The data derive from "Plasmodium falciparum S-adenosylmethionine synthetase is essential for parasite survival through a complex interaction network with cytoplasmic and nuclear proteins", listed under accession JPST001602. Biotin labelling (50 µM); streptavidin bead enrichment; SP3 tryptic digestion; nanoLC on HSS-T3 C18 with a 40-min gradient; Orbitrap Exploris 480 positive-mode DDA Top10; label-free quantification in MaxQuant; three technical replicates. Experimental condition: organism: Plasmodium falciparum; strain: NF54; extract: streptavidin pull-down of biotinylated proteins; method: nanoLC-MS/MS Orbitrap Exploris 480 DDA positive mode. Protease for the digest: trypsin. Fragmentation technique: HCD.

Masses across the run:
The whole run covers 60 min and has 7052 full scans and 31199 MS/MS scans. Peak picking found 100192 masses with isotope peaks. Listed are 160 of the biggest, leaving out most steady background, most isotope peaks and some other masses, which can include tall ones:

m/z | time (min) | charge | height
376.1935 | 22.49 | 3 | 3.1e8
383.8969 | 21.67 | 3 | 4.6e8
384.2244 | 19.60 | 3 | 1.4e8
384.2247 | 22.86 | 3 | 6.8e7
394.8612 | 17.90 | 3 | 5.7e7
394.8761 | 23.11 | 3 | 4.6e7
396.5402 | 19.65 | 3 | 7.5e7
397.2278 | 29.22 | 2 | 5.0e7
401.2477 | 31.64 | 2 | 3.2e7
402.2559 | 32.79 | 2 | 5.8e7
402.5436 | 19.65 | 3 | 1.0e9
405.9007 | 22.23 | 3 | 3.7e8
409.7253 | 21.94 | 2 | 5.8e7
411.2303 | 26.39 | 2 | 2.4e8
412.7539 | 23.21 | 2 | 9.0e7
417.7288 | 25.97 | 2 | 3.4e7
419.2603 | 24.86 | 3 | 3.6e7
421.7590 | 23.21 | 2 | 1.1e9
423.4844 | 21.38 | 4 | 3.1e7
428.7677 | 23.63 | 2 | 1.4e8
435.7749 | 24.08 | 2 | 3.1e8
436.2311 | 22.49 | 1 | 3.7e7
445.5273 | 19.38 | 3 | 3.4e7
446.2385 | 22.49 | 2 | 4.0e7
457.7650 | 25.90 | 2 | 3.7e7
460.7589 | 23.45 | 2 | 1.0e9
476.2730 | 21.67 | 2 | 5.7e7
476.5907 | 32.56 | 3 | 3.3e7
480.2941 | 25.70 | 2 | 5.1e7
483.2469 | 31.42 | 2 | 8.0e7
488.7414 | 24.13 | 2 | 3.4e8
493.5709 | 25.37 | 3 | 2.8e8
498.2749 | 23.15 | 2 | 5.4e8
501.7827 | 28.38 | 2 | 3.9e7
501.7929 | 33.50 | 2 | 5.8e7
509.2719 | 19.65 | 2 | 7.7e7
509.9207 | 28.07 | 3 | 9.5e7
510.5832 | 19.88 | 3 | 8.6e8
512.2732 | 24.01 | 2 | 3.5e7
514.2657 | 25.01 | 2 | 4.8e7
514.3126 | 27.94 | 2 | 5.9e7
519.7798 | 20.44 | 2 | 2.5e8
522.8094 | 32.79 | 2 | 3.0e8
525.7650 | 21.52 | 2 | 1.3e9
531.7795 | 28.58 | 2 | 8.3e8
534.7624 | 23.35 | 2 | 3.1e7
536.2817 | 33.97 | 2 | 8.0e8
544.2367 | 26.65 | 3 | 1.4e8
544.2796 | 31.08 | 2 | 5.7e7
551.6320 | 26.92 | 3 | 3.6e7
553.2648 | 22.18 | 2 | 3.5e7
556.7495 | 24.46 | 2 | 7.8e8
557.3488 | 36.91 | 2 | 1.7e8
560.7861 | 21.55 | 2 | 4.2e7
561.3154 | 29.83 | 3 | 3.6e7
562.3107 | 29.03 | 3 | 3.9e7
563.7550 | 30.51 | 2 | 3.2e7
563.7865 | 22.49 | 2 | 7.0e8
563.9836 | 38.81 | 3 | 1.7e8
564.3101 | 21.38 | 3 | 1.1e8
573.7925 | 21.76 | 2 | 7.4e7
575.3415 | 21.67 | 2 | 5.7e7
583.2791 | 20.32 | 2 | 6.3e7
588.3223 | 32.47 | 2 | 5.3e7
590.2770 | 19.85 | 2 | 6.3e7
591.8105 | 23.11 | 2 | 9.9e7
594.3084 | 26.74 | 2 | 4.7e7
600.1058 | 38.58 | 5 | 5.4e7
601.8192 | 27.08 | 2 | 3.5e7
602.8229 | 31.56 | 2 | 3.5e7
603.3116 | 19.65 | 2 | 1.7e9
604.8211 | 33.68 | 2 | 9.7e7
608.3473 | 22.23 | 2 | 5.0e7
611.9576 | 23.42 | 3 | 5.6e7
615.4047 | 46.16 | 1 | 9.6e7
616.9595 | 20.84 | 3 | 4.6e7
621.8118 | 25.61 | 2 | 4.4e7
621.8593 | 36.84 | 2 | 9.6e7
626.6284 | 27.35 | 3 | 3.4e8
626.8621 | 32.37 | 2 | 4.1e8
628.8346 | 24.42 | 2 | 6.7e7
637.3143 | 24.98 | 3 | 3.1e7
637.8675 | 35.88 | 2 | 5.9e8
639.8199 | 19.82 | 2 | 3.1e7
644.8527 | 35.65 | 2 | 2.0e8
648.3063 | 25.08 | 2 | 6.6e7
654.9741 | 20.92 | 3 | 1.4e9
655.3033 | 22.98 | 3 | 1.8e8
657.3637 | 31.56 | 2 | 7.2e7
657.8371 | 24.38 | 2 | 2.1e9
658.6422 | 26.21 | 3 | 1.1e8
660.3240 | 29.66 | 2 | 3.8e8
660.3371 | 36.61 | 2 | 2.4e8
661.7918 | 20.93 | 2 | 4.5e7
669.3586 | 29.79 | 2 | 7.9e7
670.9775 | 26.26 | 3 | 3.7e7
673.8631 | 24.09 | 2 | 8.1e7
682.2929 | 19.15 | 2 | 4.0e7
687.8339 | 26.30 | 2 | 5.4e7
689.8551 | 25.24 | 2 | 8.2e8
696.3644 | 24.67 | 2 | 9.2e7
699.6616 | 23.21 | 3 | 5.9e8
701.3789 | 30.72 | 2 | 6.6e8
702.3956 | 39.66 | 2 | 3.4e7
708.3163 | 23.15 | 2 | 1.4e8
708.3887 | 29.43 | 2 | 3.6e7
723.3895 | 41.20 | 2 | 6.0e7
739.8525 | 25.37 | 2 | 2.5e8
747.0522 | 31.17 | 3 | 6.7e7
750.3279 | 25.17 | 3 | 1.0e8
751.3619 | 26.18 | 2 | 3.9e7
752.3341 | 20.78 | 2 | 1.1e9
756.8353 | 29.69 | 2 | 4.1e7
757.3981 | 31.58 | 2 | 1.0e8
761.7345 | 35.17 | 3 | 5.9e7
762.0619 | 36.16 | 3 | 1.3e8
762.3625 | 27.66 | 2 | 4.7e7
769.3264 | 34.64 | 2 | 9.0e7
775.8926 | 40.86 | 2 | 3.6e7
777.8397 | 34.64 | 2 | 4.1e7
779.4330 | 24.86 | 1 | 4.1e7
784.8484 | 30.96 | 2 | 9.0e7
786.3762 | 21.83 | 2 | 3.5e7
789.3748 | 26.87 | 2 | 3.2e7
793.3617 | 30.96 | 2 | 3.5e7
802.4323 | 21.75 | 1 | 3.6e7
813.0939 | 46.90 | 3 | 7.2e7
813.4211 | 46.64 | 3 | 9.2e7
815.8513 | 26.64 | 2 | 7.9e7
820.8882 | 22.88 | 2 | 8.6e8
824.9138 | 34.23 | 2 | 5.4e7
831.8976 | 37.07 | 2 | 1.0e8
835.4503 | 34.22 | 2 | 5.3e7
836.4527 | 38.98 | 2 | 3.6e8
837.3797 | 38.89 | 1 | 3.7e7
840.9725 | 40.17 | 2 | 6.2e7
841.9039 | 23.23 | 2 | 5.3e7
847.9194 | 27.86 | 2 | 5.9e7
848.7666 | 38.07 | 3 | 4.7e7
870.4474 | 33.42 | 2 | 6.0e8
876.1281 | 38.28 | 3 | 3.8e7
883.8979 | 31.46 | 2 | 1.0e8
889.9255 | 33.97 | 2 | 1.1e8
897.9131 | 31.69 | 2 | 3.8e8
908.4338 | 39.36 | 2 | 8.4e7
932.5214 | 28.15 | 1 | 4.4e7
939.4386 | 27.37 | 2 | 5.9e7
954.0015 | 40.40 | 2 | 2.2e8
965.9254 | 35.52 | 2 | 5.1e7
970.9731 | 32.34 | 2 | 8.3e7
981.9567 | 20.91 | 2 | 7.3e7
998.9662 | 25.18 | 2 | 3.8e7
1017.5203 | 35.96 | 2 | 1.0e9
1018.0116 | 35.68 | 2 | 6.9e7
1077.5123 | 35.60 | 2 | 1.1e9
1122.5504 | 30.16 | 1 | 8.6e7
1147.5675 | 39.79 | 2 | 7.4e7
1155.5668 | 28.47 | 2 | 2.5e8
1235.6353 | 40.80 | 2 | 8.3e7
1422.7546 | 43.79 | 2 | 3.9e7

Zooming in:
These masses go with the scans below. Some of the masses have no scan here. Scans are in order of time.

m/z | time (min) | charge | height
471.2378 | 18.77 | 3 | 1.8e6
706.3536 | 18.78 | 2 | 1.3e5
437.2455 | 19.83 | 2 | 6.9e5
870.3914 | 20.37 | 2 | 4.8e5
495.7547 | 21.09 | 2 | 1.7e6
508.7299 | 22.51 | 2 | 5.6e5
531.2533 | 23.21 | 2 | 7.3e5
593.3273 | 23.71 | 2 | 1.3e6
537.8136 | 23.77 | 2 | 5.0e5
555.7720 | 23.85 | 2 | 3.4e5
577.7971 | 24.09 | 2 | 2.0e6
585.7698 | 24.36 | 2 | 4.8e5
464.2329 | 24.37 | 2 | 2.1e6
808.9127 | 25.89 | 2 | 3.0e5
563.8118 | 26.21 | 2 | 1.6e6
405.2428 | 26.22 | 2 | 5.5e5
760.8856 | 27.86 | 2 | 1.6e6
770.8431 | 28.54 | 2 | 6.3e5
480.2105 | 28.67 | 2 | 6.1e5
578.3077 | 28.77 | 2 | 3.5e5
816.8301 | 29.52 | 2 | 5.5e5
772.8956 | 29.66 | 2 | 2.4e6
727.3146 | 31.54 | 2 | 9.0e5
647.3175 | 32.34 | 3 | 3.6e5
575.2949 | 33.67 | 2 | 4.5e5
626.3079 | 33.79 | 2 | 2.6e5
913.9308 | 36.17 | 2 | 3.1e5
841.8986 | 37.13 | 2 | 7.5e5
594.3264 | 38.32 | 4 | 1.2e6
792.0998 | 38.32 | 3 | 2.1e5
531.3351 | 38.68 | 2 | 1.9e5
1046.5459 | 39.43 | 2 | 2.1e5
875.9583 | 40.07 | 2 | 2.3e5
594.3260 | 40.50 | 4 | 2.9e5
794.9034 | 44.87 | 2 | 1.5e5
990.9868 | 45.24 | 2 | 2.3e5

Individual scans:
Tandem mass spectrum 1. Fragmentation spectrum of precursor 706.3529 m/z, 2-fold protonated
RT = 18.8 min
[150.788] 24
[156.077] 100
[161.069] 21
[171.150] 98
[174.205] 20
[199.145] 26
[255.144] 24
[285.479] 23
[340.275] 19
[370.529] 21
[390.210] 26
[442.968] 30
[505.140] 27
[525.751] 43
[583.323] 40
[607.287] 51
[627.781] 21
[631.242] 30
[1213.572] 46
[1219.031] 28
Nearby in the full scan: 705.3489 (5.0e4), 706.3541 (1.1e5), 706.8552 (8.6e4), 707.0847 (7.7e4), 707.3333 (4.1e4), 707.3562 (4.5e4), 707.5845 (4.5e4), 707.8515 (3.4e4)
Annotated peaks: y1 +H at 156.08; y2 +V at 255.14; y5 +SIQ at 583.32; y9^2 at 525.75; y10 +Y at 1213.57; y10^2 at 607.29; b2 +VV at 199.15; a2 at 171.15
Peptide: VVYSDQHSIQVH (fairly high, 85%)

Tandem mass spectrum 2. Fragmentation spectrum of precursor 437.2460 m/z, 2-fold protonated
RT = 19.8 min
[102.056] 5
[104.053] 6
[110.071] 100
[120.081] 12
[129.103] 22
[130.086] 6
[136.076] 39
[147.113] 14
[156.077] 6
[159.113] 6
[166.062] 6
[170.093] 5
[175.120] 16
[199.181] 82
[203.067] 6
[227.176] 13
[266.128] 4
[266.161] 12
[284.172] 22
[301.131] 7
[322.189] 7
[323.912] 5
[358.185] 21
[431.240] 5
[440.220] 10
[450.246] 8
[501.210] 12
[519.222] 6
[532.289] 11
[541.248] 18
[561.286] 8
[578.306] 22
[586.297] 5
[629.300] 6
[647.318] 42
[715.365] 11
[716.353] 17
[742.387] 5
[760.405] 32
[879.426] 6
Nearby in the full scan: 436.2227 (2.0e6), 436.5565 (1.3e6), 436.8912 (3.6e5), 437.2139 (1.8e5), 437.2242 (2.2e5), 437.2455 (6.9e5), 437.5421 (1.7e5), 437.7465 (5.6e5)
Annotated peaks: y1 +K at 147.11; y2 +H at 284.17; y3 +F at 431.24; y4 +T at 532.29; y5 +D at 647.32; y6 +L at 760.41; b2 +IL at 227.18; y1-18 at 129.10; y1-17 at 130.09; y2-18 at 266.16; y5-18 at 629.30; y6-18 at 742.39; a2 at 199.18; int DTFH at 501.21; imm. H at 110.07; imm. F at 120.08
Peptide: ILDTFHK (high, 99%)

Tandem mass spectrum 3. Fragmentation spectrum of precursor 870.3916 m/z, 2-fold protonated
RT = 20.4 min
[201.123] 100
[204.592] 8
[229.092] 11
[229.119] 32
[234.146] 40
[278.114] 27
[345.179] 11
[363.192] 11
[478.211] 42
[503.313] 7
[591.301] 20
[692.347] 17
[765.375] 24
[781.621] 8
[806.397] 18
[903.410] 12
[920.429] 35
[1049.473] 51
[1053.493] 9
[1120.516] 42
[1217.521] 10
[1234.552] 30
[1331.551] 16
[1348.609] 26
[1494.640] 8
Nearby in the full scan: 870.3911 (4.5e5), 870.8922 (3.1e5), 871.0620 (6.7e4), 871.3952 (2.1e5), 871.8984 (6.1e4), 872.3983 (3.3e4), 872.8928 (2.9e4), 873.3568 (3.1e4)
Annotated peaks: y2 +SK at 234.15; y3 +E at 363.19; y4 +D at 478.21; y5 +I at 591.30; y6 +T at 692.35; y7 +N at 806.40; y8 +N at 920.43; y9 +E at 1049.47; y10 +A at 1120.52; y11 +N at 1234.55; y12 +N at 1348.61; b2 +DI at 229.12; y3-18 at 345.18; y8-17 at 903.41; y11-17 at 1217.52; y12-17 at 1331.55; y13-17 at 1494.64; a2 at 201.12; int NN at 229.09; int YN at 278.11
Peptide: DIYNNAENNTIDESK (high, 99%)

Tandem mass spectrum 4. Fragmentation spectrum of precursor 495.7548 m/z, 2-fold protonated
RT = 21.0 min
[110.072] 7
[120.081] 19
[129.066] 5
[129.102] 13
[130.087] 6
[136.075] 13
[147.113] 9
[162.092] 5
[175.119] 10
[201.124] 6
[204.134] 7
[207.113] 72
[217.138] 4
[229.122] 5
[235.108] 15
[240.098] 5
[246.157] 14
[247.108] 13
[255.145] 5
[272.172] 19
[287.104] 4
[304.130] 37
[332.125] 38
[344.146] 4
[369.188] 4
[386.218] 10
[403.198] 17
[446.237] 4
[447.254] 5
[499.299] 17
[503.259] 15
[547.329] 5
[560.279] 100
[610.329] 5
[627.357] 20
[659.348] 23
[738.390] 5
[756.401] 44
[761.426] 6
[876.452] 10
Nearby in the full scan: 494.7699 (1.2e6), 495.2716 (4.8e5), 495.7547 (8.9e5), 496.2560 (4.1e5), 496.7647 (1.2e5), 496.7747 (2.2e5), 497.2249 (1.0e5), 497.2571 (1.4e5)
Annotated peaks: y1 +R at 175.12; y2 +P at 272.17; y3 +N at 386.22; y4 +L at 499.30; y5 +Q at 627.36; y6 +E at 756.40; b2 +SF at 235.11; y2-17 at 255.15; y3-17 at 369.19; y5-17 at 610.33; y6-18 at 738.39; a2 at 207.11; imm. F at 120.08
Peptide: SFEQLNPR (high, 99%)

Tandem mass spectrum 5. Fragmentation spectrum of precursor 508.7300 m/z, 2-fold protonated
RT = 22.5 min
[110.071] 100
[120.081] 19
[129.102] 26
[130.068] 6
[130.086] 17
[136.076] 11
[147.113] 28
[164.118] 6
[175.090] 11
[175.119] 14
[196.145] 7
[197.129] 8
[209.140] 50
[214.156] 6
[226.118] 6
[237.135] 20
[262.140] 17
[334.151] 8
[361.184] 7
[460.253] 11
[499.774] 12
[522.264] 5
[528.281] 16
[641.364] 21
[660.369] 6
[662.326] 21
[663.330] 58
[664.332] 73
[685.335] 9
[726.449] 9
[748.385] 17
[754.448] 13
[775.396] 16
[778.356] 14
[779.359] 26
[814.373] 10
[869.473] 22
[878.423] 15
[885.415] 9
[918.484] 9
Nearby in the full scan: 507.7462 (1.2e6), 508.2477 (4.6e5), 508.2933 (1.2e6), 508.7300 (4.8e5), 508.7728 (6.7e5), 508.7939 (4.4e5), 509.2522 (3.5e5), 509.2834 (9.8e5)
Annotated peaks: y1 +R at 175.12; y4 +FAE at 522.26; y5 +Y at 685.34; y6 +E at 814.37; y7 +A at 885.42; a2 at 175.09; imm. F at 120.08; imm. Y at 136.08
Peptide: MAEYFAER (fairly high, 90%)

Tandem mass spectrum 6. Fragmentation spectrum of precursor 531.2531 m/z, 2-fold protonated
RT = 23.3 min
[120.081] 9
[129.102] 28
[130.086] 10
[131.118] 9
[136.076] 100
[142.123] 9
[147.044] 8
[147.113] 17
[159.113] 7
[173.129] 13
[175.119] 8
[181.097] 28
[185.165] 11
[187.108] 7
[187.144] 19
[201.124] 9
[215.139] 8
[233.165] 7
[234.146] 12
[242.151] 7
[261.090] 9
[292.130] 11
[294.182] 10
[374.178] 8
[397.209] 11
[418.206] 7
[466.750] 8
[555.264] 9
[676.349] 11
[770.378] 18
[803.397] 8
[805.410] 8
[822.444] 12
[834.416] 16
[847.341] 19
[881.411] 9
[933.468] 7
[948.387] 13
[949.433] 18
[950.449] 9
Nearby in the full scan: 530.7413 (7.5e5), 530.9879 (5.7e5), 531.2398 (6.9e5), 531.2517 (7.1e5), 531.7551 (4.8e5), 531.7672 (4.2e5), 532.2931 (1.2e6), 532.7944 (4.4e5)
Annotated peaks: y1 +K at 147.11; y2 +S at 234.15; y3 +Y at 397.21; y6 +MEL at 770.38; b2 +YQ at 292.13; y1-18 at 129.10; y1-17 at 130.09; y7-17 at 881.41; int MEL at 374.18; imm. Y at 136.08
Peptide: YQMELYSK (high, 99%)

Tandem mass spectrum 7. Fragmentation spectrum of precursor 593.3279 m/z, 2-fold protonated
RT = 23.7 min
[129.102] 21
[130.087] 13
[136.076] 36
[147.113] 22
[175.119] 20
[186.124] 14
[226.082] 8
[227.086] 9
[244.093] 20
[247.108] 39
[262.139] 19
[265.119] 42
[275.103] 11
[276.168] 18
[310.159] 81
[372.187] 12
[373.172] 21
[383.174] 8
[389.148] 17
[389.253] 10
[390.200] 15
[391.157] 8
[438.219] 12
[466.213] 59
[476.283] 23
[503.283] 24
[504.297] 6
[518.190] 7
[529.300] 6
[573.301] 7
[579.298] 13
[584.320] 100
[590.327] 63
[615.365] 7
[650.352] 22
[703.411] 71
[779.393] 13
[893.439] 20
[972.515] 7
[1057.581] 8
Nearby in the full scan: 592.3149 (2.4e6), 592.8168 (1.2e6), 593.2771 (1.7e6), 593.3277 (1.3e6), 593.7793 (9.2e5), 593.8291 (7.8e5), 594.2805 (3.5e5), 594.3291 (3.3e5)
Annotated peaks: y1 +R at 175.12; y2 +T at 276.17; y3 +L at 389.25; y4 +S at 476.28; y5 +N at 590.33; y6 +I at 703.41; y7 +K[+226.0776] at 1057.58; y7^2 at 529.30; y5-17 at 573.30; b2-17 at 466.21; b3-17 at 579.30; b5-18 at 779.39; b5-18^2 at 390.20; prec-18^2 at 584.32
Peptide: QK[+226.0776]INSLTR (fairly high, 90%)

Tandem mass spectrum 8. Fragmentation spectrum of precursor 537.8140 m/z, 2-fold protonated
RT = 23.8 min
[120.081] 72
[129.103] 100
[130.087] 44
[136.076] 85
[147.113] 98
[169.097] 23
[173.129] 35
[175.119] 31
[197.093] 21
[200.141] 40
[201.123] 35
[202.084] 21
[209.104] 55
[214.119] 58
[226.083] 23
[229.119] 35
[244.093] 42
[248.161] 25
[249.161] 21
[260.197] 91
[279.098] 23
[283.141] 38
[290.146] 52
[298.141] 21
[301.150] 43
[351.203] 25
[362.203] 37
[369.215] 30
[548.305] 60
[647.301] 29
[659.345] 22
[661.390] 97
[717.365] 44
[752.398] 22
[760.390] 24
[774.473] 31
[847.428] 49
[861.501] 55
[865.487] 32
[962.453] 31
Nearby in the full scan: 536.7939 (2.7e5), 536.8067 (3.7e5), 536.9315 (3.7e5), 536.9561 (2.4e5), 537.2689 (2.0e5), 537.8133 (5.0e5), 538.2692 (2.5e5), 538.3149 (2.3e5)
Annotated peaks: y1 +K at 147.11; y2 +T at 248.16; y3 +N at 362.20; y5 +SV at 548.31; y6 +I at 661.39; y7 +I at 774.47; y8 +S at 861.50; b2 +VN at 214.12; b3 +S at 301.15; y1-18 at 129.10; y1-17 at 130.09; b2-17 at 197.09; b3-18 at 283.14
Peptide: VNSIISVNTK (high, 99%)

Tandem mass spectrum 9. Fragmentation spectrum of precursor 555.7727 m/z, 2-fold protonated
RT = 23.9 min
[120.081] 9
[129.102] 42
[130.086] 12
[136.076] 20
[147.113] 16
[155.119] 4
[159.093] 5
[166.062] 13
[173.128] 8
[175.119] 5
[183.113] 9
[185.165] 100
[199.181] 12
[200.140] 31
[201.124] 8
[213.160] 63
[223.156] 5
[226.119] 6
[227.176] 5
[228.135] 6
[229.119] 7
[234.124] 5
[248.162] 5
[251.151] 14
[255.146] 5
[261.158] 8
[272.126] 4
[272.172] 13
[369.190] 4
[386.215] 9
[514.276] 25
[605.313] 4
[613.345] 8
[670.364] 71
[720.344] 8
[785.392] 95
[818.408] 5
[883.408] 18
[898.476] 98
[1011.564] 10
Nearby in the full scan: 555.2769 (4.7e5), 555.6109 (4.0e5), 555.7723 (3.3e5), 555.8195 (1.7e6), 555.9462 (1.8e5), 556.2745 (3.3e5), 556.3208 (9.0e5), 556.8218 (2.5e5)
Annotated peaks: y1 +K at 147.11; y2 +T at 248.16; y5 +DIE at 605.31; y6 +D at 720.34; y7 +Y at 883.41; b2 +NL at 228.14; y1-18 at 129.10; y1-17 at 130.09; a2 at 200.14; imm. Y at 136.08
Peptide: NLYDDIETK (fairly high, 90%)

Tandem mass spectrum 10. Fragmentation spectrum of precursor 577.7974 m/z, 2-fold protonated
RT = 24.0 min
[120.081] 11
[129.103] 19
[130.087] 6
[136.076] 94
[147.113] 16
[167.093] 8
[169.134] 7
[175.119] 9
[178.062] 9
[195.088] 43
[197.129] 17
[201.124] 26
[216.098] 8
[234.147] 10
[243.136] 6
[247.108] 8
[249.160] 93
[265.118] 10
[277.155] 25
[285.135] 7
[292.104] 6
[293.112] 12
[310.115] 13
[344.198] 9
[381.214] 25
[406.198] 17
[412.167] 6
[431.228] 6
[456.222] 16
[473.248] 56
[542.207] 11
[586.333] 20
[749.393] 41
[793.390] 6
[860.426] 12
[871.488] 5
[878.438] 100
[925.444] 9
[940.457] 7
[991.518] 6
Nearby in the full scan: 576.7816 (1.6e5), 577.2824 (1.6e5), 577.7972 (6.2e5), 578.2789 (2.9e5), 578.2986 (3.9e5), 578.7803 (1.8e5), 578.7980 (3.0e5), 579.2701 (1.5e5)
Annotated peaks: y1 +R at 175.12; y4 +PNS at 473.25; y5 +I at 586.33; y6 +Y at 749.39; y7 +E at 878.44; y8 +I at 991.52; b2 +YI at 277.16; b3 +E at 406.20; y4-17 at 456.22; y7-18 at 860.43; a2 at 249.16; int IE at 243.14; int EY-28 at 265.12; int EY at 293.11; imm. Y at 136.08
Peptide: YIEYIPNSR (high, 99%)

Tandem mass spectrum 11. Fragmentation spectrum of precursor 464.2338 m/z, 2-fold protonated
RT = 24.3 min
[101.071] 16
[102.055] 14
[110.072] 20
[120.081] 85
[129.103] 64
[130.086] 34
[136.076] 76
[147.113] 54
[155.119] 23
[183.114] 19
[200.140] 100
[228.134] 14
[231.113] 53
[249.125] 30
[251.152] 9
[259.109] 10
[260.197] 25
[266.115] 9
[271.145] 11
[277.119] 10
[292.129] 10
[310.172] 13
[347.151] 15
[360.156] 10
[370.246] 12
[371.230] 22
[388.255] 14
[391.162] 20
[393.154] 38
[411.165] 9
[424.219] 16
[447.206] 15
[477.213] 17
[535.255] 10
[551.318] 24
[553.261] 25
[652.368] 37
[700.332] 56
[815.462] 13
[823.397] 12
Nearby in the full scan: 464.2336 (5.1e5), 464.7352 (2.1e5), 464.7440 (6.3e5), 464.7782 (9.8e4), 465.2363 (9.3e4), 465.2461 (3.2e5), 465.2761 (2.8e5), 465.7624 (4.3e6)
Annotated peaks: y1 +K at 147.11; y3 +NY at 424.22; y4 +E at 553.26; y5 +F at 700.33; b2 +NL at 228.13; y1-18 at 129.10; y1-17 at 130.09; y4-18 at 535.26; a2 at 200.14; int FE-28 at 249.13; int FE-18 at 259.11; int FE at 277.12; int FEN at 391.16; imm. E at 102.06; imm. F at 120.08; imm. Y at 136.08
Peptide: NLFENYK (high, 99%)

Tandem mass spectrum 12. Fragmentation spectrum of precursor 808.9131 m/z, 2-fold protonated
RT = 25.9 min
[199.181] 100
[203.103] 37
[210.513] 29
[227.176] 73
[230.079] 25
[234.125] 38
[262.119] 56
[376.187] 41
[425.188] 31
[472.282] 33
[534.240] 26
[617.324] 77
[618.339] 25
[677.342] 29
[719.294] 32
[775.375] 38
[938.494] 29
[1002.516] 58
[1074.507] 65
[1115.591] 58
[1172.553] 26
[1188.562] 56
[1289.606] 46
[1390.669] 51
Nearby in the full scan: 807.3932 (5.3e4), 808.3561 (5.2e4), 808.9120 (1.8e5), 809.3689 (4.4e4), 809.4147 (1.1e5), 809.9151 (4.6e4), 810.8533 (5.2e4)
Annotated peaks: y3 +NDK at 376.19; y5 +LQ at 617.32; y9 at 1074.51; y10 +N at 1188.56; y11 +T at 1289.61; y12 +T at 1390.67; b2 +LL at 227.18; a2 at 199.18; int TT at 203.10; int ND at 230.08
Peptide: LLTTNNDDILQNDK (fairly high, 90%)

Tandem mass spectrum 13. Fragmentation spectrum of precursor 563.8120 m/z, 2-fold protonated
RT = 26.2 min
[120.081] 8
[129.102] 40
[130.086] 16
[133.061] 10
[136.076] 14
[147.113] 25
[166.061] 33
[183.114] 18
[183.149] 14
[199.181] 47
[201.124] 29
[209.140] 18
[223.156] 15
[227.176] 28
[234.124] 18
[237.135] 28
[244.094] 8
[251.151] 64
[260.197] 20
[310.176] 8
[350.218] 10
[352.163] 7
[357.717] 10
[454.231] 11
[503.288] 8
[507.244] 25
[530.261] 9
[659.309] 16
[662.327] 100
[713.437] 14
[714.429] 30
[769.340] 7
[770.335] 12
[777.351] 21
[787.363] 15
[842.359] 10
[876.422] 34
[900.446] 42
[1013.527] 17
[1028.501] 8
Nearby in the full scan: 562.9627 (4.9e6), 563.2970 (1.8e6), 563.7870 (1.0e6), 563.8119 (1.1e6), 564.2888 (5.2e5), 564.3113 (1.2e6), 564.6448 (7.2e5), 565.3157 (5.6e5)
Annotated peaks: y1 +K at 147.11; y2 +Y at 310.18; y4 +GY at 530.26; y5 +E at 659.31; y6 +Q at 787.36; y7 +L at 900.45; y8 +L at 1013.53; b2 +IL at 227.18; y1-18 at 129.10; y1-17 at 130.09; y6-17 at 770.34; a2 at 199.18; imm. Y at 136.08
Peptide: ILLQEGYYK (high, 99%)
Looks chimeric with: LHVDPENFR (2+, m/z 563.79): b2 at 251.15; b3 at 350.22; y5 at 662.33; y6 at 777.35; y7 at 876.42

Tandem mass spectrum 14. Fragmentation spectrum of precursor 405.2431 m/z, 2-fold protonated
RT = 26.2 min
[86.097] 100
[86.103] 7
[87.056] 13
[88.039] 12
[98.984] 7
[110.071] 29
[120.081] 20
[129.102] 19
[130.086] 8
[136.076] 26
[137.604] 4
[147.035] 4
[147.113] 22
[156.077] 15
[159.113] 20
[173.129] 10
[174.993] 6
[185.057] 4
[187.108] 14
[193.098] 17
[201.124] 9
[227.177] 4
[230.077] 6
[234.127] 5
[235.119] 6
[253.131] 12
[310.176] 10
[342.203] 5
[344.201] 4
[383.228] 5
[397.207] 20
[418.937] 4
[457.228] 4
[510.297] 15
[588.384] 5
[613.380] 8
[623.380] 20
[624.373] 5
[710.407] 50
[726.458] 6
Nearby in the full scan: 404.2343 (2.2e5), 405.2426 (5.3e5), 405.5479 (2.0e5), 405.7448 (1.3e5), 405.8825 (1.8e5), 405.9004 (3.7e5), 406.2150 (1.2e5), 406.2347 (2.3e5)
Annotated peaks: y1 +K at 147.11; y2 +Y at 310.18; y3 +S at 397.21; y4 +L at 510.30; y5 +L at 623.38; y6 +S at 710.41; b2 +VS at 187.11; y1-18 at 129.10; y1-17 at 130.09; a2 at 159.11; int SL-28 at 173.13; int SL at 201.12; int LL at 227.18; imm. L/I at 86.10; imm. Y at 136.08
Peptide: VSLLSYK (high, 99%)

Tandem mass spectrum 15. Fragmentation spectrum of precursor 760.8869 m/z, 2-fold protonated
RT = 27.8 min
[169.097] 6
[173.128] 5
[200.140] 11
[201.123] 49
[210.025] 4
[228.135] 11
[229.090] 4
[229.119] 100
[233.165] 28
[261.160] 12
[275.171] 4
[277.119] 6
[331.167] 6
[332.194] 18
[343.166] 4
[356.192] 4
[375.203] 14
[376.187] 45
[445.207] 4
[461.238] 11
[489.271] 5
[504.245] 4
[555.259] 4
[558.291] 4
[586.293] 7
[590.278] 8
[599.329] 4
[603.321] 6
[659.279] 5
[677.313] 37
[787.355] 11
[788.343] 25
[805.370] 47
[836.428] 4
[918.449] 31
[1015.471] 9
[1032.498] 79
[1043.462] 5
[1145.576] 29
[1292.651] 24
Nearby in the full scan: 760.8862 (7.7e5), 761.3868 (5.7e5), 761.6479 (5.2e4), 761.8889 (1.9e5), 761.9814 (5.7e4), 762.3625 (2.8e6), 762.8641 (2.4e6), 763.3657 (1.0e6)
Annotated peaks: y2 +QK at 275.17; y3 +G at 332.19; y4 +E at 461.24; y5 +E at 590.28; y6 +S at 677.31; y7 +Q at 805.37; y8 +I at 918.45; y9 +N at 1032.50; y10 +I at 1145.58; y11 +F at 1292.65; b2 +VE at 229.12; b3 +F at 376.19; b4 +I at 489.27; b5 +N at 603.32; y7-18 at 787.36; y7-17 at 788.34; y9-17 at 1015.47; b5-17 at 586.29; a2 at 201.12; int IN-28 at 200.14; int IN at 228.14; int FI-28 at 233.17; int FI at 261.16; int EF at 277.12; int NIQ at 356.19; int FIN at 375.20; int EFIN at 504.25
Peptide: VEFINIQSEEGQK (high, 99%)

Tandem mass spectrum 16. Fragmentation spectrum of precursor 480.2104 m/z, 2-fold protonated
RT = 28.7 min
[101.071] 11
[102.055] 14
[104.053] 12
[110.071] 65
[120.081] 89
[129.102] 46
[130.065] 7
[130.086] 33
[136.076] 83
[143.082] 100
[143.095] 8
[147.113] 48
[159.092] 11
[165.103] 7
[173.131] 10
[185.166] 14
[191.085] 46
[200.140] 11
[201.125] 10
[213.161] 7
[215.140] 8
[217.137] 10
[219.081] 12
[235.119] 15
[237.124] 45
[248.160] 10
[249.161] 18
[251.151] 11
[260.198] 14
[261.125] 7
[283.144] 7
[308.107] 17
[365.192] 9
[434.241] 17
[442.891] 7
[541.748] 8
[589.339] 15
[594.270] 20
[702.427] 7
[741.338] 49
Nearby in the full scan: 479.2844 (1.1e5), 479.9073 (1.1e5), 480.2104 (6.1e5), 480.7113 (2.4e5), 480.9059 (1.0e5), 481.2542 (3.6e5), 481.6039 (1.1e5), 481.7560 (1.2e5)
Annotated peaks: y1 +K at 147.11; y2 +T at 248.16; y3 +W at 434.24; y4 +C[+57.0215] at 594.27; y5 +F at 741.34; b2 +SM at 219.08; y1-18 at 129.10; y1-17 at 130.09; a2 at 191.09; imm. M at 104.05; imm. F at 120.08; imm. W at 159.09
Peptide: SMFC[+57.0215]WTK (high, 99%)

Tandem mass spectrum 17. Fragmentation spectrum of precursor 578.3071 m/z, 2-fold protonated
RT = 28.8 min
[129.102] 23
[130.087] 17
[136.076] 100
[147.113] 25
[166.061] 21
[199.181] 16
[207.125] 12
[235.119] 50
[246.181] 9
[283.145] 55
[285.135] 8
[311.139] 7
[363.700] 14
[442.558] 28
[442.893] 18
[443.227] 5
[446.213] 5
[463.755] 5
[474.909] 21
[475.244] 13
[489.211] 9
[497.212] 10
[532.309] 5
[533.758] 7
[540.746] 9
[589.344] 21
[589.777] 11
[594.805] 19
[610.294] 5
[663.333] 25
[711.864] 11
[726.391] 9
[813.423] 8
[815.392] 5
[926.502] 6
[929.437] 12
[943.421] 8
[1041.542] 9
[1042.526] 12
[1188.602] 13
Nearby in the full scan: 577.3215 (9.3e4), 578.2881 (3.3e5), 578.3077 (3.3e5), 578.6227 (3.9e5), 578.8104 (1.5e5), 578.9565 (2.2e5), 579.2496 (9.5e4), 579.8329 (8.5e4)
Annotated peaks: y1 +K at 147.11; y6 at 815.39; y7 +N at 929.44; y8 +L at 1042.53; y1-18 at 129.10; y1-17 at 130.09; a2 at 199.18; imm. Y at 136.08
Peptide: LLNDYLNYK (low, 45%) / LLNIDYYNK (very low, 30%) / ILNKDDFYK (very low, 20%)

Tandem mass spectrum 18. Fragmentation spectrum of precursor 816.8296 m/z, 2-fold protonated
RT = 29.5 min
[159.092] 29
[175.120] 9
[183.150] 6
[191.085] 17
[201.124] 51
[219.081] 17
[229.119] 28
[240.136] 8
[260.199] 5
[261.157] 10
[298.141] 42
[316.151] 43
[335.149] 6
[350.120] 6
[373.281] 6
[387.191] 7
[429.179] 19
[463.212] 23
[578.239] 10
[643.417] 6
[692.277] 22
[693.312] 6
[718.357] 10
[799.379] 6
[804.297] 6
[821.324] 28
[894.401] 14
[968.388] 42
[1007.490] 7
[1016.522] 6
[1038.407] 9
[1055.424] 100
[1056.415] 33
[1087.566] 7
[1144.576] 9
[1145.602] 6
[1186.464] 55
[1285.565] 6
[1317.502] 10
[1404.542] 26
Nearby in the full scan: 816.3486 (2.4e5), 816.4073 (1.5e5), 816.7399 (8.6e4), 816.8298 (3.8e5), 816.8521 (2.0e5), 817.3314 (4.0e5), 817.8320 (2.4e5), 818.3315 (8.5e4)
Annotated peaks: y1 +R at 175.12; y2 +C[+57.0215] at 335.15; y3 +Q at 463.21; y5 +ND at 692.28; y6 +E at 821.32; y7 +F at 968.39; y9 +MS at 1186.46; y10 +M at 1317.50; y11 +S at 1404.54; b2 +DI at 229.12; b3 +S at 316.15; b5 +MM at 578.24; b9 at 1055.42; y6-17 at 804.30; b3-18 at 298.14; b4-18 at 429.18; b9-17 at 1038.41; a2 at 201.12; int SM-28 at 191.09; int SM at 219.08; int SMM at 350.12
Peptide: DISMMSFENDQC[+57.0215]R (high, 99%)
Looks chimeric with: EKEPIVDNTNYGADEEAAGALLK (3+, m/z 816.41): y2 at 260.20; y3 at 373.28; b3 at 387.19; y7 at 643.42; y10 at 1016.52; y11 at 1087.57

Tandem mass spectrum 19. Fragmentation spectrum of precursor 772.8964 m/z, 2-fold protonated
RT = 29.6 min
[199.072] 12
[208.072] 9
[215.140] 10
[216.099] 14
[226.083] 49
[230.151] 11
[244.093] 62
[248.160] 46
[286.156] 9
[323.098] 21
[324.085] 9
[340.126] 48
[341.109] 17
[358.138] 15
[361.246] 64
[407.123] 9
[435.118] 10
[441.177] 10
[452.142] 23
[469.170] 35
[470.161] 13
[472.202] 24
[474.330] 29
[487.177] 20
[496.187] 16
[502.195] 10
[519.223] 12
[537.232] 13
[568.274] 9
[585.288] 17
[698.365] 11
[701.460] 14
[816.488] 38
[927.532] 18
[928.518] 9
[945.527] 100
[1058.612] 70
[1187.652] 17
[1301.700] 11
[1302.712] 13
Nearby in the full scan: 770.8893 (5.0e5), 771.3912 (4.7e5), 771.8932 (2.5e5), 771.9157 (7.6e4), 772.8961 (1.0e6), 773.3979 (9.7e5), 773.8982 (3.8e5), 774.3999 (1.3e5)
Annotated peaks: y2 +TK at 248.16; y3 +L at 361.25; y4 +I at 474.33; y6 +NL at 701.46; y7 +D at 816.49; y8 +E at 945.53; y9 +I at 1058.61; y10 +E at 1187.65; y11 +N at 1301.70; b2 +EN at 244.09; b3 +N at 358.14; b4 +E at 487.18; y2-18 at 230.15; b2-18 at 226.08; b3-18 at 340.13; b3-17 at 341.11; b4-18 at 469.17; a2 at 216.10; int LT at 215.14; int IEDN at 472.20; y11 iso1 at 1302.71
Peptide: ENNEIEDNLILTK (high, 99%)

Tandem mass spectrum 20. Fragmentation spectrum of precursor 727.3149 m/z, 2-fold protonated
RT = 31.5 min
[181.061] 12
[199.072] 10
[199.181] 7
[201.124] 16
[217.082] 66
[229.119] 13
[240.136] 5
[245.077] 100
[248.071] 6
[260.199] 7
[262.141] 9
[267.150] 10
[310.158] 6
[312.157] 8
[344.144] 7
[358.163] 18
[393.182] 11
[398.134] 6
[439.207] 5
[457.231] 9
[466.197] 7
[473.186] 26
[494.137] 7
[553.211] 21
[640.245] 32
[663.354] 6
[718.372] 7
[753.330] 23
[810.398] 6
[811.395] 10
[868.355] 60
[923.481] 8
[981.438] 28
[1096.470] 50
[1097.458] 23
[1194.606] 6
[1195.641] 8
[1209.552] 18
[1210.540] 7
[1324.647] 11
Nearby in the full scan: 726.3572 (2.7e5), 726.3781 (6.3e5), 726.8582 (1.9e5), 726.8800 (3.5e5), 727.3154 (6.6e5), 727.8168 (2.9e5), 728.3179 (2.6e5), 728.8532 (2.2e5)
Annotated peaks: y2 +DK at 262.14; y3 +M at 393.18; y4 +C[+57.0215] at 553.21; y5 +S at 640.25; y6 +L at 753.33; y7 +D at 868.36; y8 +I at 981.44; y9 +D at 1096.47; y10 +L at 1209.55; b2 +DE at 245.08; b3 +L at 358.16; b4 +D at 473.19; a2 at 217.08; int LS at 201.12; int LD at 229.12; int SC[+57.0215] at 248.07; int DID at 344.14; int LDID at 457.23; int SC[+57.0215]MD at 494.14
Peptide: DELDIDLSC[+57.0215]MDK (high, 99%)

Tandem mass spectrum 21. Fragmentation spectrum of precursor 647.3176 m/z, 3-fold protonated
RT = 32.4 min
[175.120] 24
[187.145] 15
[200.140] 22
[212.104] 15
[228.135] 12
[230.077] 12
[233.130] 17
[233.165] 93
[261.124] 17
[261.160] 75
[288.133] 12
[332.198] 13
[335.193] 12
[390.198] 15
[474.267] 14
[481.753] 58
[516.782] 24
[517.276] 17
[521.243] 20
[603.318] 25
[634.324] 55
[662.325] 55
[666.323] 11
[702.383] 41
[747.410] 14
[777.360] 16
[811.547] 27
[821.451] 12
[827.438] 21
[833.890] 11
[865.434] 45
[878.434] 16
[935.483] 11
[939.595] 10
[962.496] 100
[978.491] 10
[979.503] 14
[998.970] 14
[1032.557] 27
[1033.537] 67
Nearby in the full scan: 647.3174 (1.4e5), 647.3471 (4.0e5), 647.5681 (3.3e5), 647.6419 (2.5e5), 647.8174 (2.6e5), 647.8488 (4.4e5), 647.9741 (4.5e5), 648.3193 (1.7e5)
Annotated peaks: none
Peptide: no confident match

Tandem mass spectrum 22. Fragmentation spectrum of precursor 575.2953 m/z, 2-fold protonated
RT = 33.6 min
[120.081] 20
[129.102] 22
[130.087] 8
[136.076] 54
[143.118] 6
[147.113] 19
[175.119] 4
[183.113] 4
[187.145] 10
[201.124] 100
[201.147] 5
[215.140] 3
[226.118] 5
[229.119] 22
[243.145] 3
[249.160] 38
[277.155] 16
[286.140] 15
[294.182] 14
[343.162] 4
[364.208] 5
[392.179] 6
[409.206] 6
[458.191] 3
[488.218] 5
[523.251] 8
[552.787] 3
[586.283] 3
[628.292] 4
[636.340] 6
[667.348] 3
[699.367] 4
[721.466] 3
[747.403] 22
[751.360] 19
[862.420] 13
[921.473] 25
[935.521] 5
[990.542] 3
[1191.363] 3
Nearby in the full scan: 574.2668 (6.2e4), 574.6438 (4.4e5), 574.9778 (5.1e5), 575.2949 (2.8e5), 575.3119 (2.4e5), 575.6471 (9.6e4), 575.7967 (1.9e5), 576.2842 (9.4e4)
Annotated peaks: y1 +K at 147.11; y2 +F at 294.18; y3 +D at 409.21; y4 +N at 523.25; y5 +I at 636.34; y6 +D at 751.36; y8 +GI at 921.47; b2 +DI at 229.12; b3 +G at 286.14; y1-18 at 129.10; y1-17 at 130.09; y2-17 at 277.16; y3-17 at 392.18; a2 at 201.12; int DIN at 343.16; int DIND at 458.19; imm. F at 120.08
Peptide: DIGIDINDFK (high, 99%)

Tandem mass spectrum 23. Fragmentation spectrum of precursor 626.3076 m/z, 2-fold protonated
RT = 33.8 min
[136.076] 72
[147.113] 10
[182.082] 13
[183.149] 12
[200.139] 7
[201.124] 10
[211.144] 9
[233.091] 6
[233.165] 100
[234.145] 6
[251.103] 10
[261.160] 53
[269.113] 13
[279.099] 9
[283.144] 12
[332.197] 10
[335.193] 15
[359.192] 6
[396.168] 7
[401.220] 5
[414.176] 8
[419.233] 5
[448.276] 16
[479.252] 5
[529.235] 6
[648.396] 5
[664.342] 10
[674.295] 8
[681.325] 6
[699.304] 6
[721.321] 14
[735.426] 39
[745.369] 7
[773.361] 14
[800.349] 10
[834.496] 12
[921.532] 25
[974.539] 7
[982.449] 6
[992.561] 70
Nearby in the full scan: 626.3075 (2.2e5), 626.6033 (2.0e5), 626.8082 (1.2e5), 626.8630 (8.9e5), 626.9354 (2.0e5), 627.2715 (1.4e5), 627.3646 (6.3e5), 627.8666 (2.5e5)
Annotated peaks: y1 +Y at 182.08; y2 +S at 269.11; y4 +PI at 479.25; b3 +HFE at 414.18; b5 +PY at 674.30; b6 +V at 773.36; y2-18 at 251.10; b3-18 at 396.17; a6 at 745.37; imm. Y at 136.08
Peptide: HFEPYVPISY (fairly high, 90%)

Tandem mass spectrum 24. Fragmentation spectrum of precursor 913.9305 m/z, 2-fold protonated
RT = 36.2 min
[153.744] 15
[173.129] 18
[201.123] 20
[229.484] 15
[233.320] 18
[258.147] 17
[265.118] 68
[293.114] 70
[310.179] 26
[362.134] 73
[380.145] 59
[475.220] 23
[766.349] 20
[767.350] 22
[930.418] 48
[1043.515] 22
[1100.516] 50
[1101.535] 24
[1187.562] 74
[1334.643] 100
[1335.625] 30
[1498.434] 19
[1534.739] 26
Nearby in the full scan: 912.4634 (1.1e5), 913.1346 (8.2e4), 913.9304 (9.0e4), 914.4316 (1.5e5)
Annotated peaks: y2 +YK at 310.18; y6 at 767.35; y7 +Y at 930.42; y8 +L at 1043.52; y9 +G at 1100.52; y10 +S at 1187.56; y11 +F at 1334.64; y13 +SI at 1534.74; b2 +YE at 293.11; b3 +S at 380.15; b3-18 at 362.13; b4-18 at 475.22; b7-18 at 766.35; a2 at 265.12; int SI-28 at 173.13; int SI at 201.12; int SGL at 258.15
Peptide: YESIFSGLYNDEVYK (high, 99%)

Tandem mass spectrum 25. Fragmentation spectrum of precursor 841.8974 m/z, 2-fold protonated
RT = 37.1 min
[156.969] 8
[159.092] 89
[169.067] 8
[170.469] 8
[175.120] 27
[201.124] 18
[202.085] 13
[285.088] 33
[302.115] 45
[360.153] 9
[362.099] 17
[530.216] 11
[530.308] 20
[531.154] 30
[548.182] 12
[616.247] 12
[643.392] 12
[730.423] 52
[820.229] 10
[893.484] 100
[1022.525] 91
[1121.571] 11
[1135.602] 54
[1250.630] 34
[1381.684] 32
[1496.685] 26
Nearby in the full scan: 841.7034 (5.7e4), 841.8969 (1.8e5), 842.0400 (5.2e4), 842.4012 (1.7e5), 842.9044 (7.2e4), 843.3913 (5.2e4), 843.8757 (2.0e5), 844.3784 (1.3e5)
Annotated peaks: y1 +R at 175.12; y4 +NQI at 530.31; y5 +L at 643.39; y6 +S at 730.42; y7 +Y at 893.48; y8 +E at 1022.53; y9 +L at 1135.60; y10 +D at 1250.63; y11 +M at 1381.68; y12 +D at 1496.69; b2 +WD at 302.12; b4 +MD at 548.18; int SL at 201.12; imm. W at 159.09
Peptide: WDMDLEYSLNQIR (high, 99%)

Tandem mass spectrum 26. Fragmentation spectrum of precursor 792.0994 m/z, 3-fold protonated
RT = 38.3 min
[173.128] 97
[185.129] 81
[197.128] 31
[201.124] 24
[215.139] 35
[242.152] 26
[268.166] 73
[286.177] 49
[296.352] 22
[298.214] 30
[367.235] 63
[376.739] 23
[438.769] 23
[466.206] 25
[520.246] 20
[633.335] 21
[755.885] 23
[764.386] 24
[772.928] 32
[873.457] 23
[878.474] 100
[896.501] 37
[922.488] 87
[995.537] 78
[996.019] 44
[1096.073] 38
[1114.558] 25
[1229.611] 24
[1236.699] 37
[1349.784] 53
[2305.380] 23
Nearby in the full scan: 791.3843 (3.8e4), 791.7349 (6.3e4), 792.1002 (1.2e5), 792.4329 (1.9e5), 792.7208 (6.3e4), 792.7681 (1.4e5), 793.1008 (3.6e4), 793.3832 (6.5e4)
Annotated peaks: y11 at 1236.70; y12 +L at 1349.78; y16^2 at 878.47; b2 +AI at 185.13; b3 +T at 286.18; b3-18 at 268.17; b4-18 at 367.24; int TV-28 at 173.13; int IT-18 at 197.13; int TV at 201.12; int IT at 215.14; int LQ at 242.15; int PDGHLL at 633.34
Peptide: AITVFSPDGHLLQVEHALEAVK (fairly high, 90%)

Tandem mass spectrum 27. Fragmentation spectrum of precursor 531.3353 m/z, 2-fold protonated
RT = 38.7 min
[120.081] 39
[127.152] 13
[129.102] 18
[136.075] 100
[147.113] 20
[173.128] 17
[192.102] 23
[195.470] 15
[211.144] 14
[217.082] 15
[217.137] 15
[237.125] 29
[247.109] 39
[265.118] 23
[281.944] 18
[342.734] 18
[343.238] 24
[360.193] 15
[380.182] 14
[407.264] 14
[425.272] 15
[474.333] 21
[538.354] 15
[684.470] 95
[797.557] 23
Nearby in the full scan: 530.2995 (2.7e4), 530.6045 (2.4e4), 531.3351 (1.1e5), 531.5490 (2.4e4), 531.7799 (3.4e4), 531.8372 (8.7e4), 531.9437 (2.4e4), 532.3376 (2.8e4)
Annotated peaks: y1 +K at 147.11; y4 +LTL at 474.33; y6 +PI at 684.47; y6^2 at 342.73; y7 +L at 797.56; b2 +YT at 265.12; y1-18 at 129.10; y3-18 at 343.24; b2-18 at 247.11; b3-18 at 360.19; a2 at 237.13; int LP at 211.14; imm. Y at 136.08
Peptide: YTLPILTLK (high, 98%)

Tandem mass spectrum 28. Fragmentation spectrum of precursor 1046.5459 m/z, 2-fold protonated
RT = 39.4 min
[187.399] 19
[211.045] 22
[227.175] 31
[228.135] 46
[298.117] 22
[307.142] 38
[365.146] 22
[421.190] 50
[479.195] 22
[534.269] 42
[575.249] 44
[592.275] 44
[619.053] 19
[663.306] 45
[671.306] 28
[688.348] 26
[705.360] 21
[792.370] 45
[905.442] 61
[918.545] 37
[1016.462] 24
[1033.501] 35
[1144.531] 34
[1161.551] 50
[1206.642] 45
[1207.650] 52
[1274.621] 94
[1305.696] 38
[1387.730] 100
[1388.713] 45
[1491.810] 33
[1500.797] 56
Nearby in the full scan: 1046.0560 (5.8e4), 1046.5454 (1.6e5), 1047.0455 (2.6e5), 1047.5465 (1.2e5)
Annotated peaks: y2 +C[+57.0215]K at 307.14; y3 +N at 421.19; y4 +L at 534.27; y5 +E at 663.31; y6 +E at 792.37; y7 +I at 905.44; y8 +Q at 1033.50; y9 +Q at 1161.55; y10 +L at 1274.62; y11 +L at 1387.73; y12 +I at 1500.80; b2 +IN at 228.14; b5 +NSY at 592.28; b6 +I at 705.36; y8-17 at 1016.46; y9-17 at 1144.53; b5-17 at 575.25; int IL at 227.18; int NSY at 365.15
Peptide: INNSYILLQQIEELNC[+57.0215]K (high, 99%)

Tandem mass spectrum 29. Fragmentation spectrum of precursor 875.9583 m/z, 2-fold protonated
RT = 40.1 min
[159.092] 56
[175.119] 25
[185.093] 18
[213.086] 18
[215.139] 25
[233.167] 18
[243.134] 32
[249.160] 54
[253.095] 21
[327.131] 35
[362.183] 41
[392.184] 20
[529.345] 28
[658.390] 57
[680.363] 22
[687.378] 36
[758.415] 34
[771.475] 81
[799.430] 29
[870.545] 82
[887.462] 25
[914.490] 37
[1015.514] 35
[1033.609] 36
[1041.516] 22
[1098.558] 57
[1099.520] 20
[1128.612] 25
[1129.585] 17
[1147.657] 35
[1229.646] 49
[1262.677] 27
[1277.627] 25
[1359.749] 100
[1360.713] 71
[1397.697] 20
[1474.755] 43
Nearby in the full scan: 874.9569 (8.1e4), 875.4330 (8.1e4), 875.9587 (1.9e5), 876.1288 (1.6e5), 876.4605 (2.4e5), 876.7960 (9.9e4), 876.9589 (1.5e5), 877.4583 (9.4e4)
Annotated peaks: y1 +R at 175.12; y4 +LIQ at 529.35; y5 +E at 658.39; y6 +I at 771.48; y7 +V at 870.55; y8 +Y at 1033.61; y9 +N at 1147.66; y10 +D at 1262.68; y11 +P at 1359.75; y11^2 at 680.36; y12 +D at 1474.76; b3 +IYD at 392.18; a2 at 249.16; int DP-28 at 185.09; int DP at 213.09; int IE-28 at 215.14; int IE at 243.13; int PDN at 327.13
Peptide: IYDPDNYVIELIQR (high, 99%)

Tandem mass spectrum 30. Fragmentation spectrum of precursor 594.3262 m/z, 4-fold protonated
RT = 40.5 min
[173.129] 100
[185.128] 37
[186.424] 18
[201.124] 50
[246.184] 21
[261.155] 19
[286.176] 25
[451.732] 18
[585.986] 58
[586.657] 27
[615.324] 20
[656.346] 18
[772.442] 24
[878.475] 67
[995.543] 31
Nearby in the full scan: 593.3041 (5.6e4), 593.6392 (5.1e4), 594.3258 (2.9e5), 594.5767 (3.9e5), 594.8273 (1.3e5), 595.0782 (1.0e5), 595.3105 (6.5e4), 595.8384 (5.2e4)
The same neutral mass as scan 26, at another charge, but 2 min later. The peaks in common include that scan's b2, b3 and y16^2.
Annotated peaks: y2 +VK at 246.18; y9 at 995.54; y14^2 at 772.44; y16^2 +PD at 878.48; y16^3 at 585.99; b2 +AI at 185.13; b3 +T at 286.18; int TV-28 at 173.13; int TV at 201.12
Peptide: AITVFSPDGHLLQVEHALEAVK (fairly high, 90%)

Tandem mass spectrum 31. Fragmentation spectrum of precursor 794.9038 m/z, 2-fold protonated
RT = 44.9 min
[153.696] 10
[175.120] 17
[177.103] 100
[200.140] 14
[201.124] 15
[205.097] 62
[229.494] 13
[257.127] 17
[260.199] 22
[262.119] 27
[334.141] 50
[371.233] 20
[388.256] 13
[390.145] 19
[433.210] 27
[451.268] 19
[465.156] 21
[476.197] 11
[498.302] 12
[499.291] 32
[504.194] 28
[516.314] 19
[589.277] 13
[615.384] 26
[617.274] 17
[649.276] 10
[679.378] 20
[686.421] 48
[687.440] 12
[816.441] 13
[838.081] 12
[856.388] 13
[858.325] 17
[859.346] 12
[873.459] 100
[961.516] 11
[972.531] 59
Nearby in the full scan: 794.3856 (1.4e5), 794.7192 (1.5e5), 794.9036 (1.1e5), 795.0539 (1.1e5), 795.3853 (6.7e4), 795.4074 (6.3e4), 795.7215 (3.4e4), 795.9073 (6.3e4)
Annotated peaks: y1 +R at 175.12; y3 +YI at 451.27; y5 +LD at 679.38; y6 +H at 816.44; y7 +G at 873.46; y8 +V at 972.53; b3 +C[+39.9949]VF at 390.15; b4 +N at 504.19; b5 +L at 617.27; a4 at 476.20
Peptide: C[+39.9949]VFNLVGHLDYIR (medium, 70%)

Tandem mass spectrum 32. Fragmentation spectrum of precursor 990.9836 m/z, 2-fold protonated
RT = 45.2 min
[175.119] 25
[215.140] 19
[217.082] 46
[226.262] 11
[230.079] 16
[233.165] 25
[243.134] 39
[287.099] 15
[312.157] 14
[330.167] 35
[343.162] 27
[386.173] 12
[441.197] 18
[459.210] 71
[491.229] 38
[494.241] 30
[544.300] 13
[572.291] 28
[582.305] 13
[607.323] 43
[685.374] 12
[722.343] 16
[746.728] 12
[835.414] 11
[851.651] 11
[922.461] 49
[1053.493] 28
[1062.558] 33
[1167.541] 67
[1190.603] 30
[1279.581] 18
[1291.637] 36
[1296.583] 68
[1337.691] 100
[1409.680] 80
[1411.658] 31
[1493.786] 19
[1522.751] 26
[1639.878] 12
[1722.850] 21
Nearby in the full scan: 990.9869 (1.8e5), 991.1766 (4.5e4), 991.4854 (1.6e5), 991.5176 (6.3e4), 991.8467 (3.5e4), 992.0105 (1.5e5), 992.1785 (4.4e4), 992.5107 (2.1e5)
Annotated peaks: y1 +R at 175.12; y4 +GFD at 494.24; y5 +L at 607.32; y6 +D at 722.34; y8 +SL at 922.46; y9 +M at 1053.49; y10 +N at 1167.54; y11 +E at 1296.58; y12 +L at 1409.68; y13 +I at 1522.75; b2 +SE at 217.08; b3 +I at 330.17; b4 +E at 459.21; b5 +I at 572.29; b6 +L at 685.37; y11-17 at 1279.58; b3-18 at 312.16; b4-18 at 441.20; a5 at 544.30; int EI-28 at 215.14; int EI at 243.13
Peptide: SEIEILENMSLDLGFDR (high, 99%)

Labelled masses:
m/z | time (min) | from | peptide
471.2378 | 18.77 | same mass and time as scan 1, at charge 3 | VVYSDQHSIQVH
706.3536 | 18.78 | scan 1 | VVYSDQHSIQVH
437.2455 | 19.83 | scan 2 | ILDTFHK
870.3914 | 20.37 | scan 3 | DIYNNAENNTIDESK
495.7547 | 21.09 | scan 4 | SFEQLNPR
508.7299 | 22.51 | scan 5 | MAEYFAER
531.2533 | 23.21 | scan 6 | YQMELYSK
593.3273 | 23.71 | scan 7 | QK[+226.0776]INSLTR
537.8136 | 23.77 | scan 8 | VNSIISVNTK
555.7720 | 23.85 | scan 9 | NLYDDIETK
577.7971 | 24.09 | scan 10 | YIEYIPNSR
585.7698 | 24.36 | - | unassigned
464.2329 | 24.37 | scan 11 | NLFENYK
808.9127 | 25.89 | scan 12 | LLTTNNDDILQNDK
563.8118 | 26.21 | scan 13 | ILLQEGYYK
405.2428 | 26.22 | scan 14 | VSLLSYK
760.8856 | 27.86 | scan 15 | VEFINIQSEEGQK
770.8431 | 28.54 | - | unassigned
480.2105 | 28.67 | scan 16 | SMFC[+57.0215]WTK
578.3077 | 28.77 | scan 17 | LLNDYLNYK (only a guess)
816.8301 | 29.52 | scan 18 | DISMMSFENDQC[+57.0215]R
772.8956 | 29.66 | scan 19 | ENNEIEDNLILTK
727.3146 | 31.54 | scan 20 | DELDIDLSC[+57.0215]MDK
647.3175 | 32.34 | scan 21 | unassigned
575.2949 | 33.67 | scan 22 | DIGIDINDFK
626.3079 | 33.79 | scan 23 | HFEPYVPISY
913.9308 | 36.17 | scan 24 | YESIFSGLYNDEVYK
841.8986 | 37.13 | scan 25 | WDMDLEYSLNQIR
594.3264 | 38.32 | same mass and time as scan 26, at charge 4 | AITVFSPDGHLLQVEHALEAVK
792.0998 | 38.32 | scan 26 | AITVFSPDGHLLQVEHALEAVK
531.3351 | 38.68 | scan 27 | YTLPILTLK
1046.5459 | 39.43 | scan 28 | INNSYILLQQIEELNC[+57.0215]K
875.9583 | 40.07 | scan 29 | IYDPDNYVIELIQR
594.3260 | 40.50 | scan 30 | AITVFSPDGHLLQVEHALEAVK
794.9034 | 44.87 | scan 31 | C[+39.9949]VFNLVGHLDYIR (uncertain)
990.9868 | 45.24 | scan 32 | SEIEILENMSLDLGFDR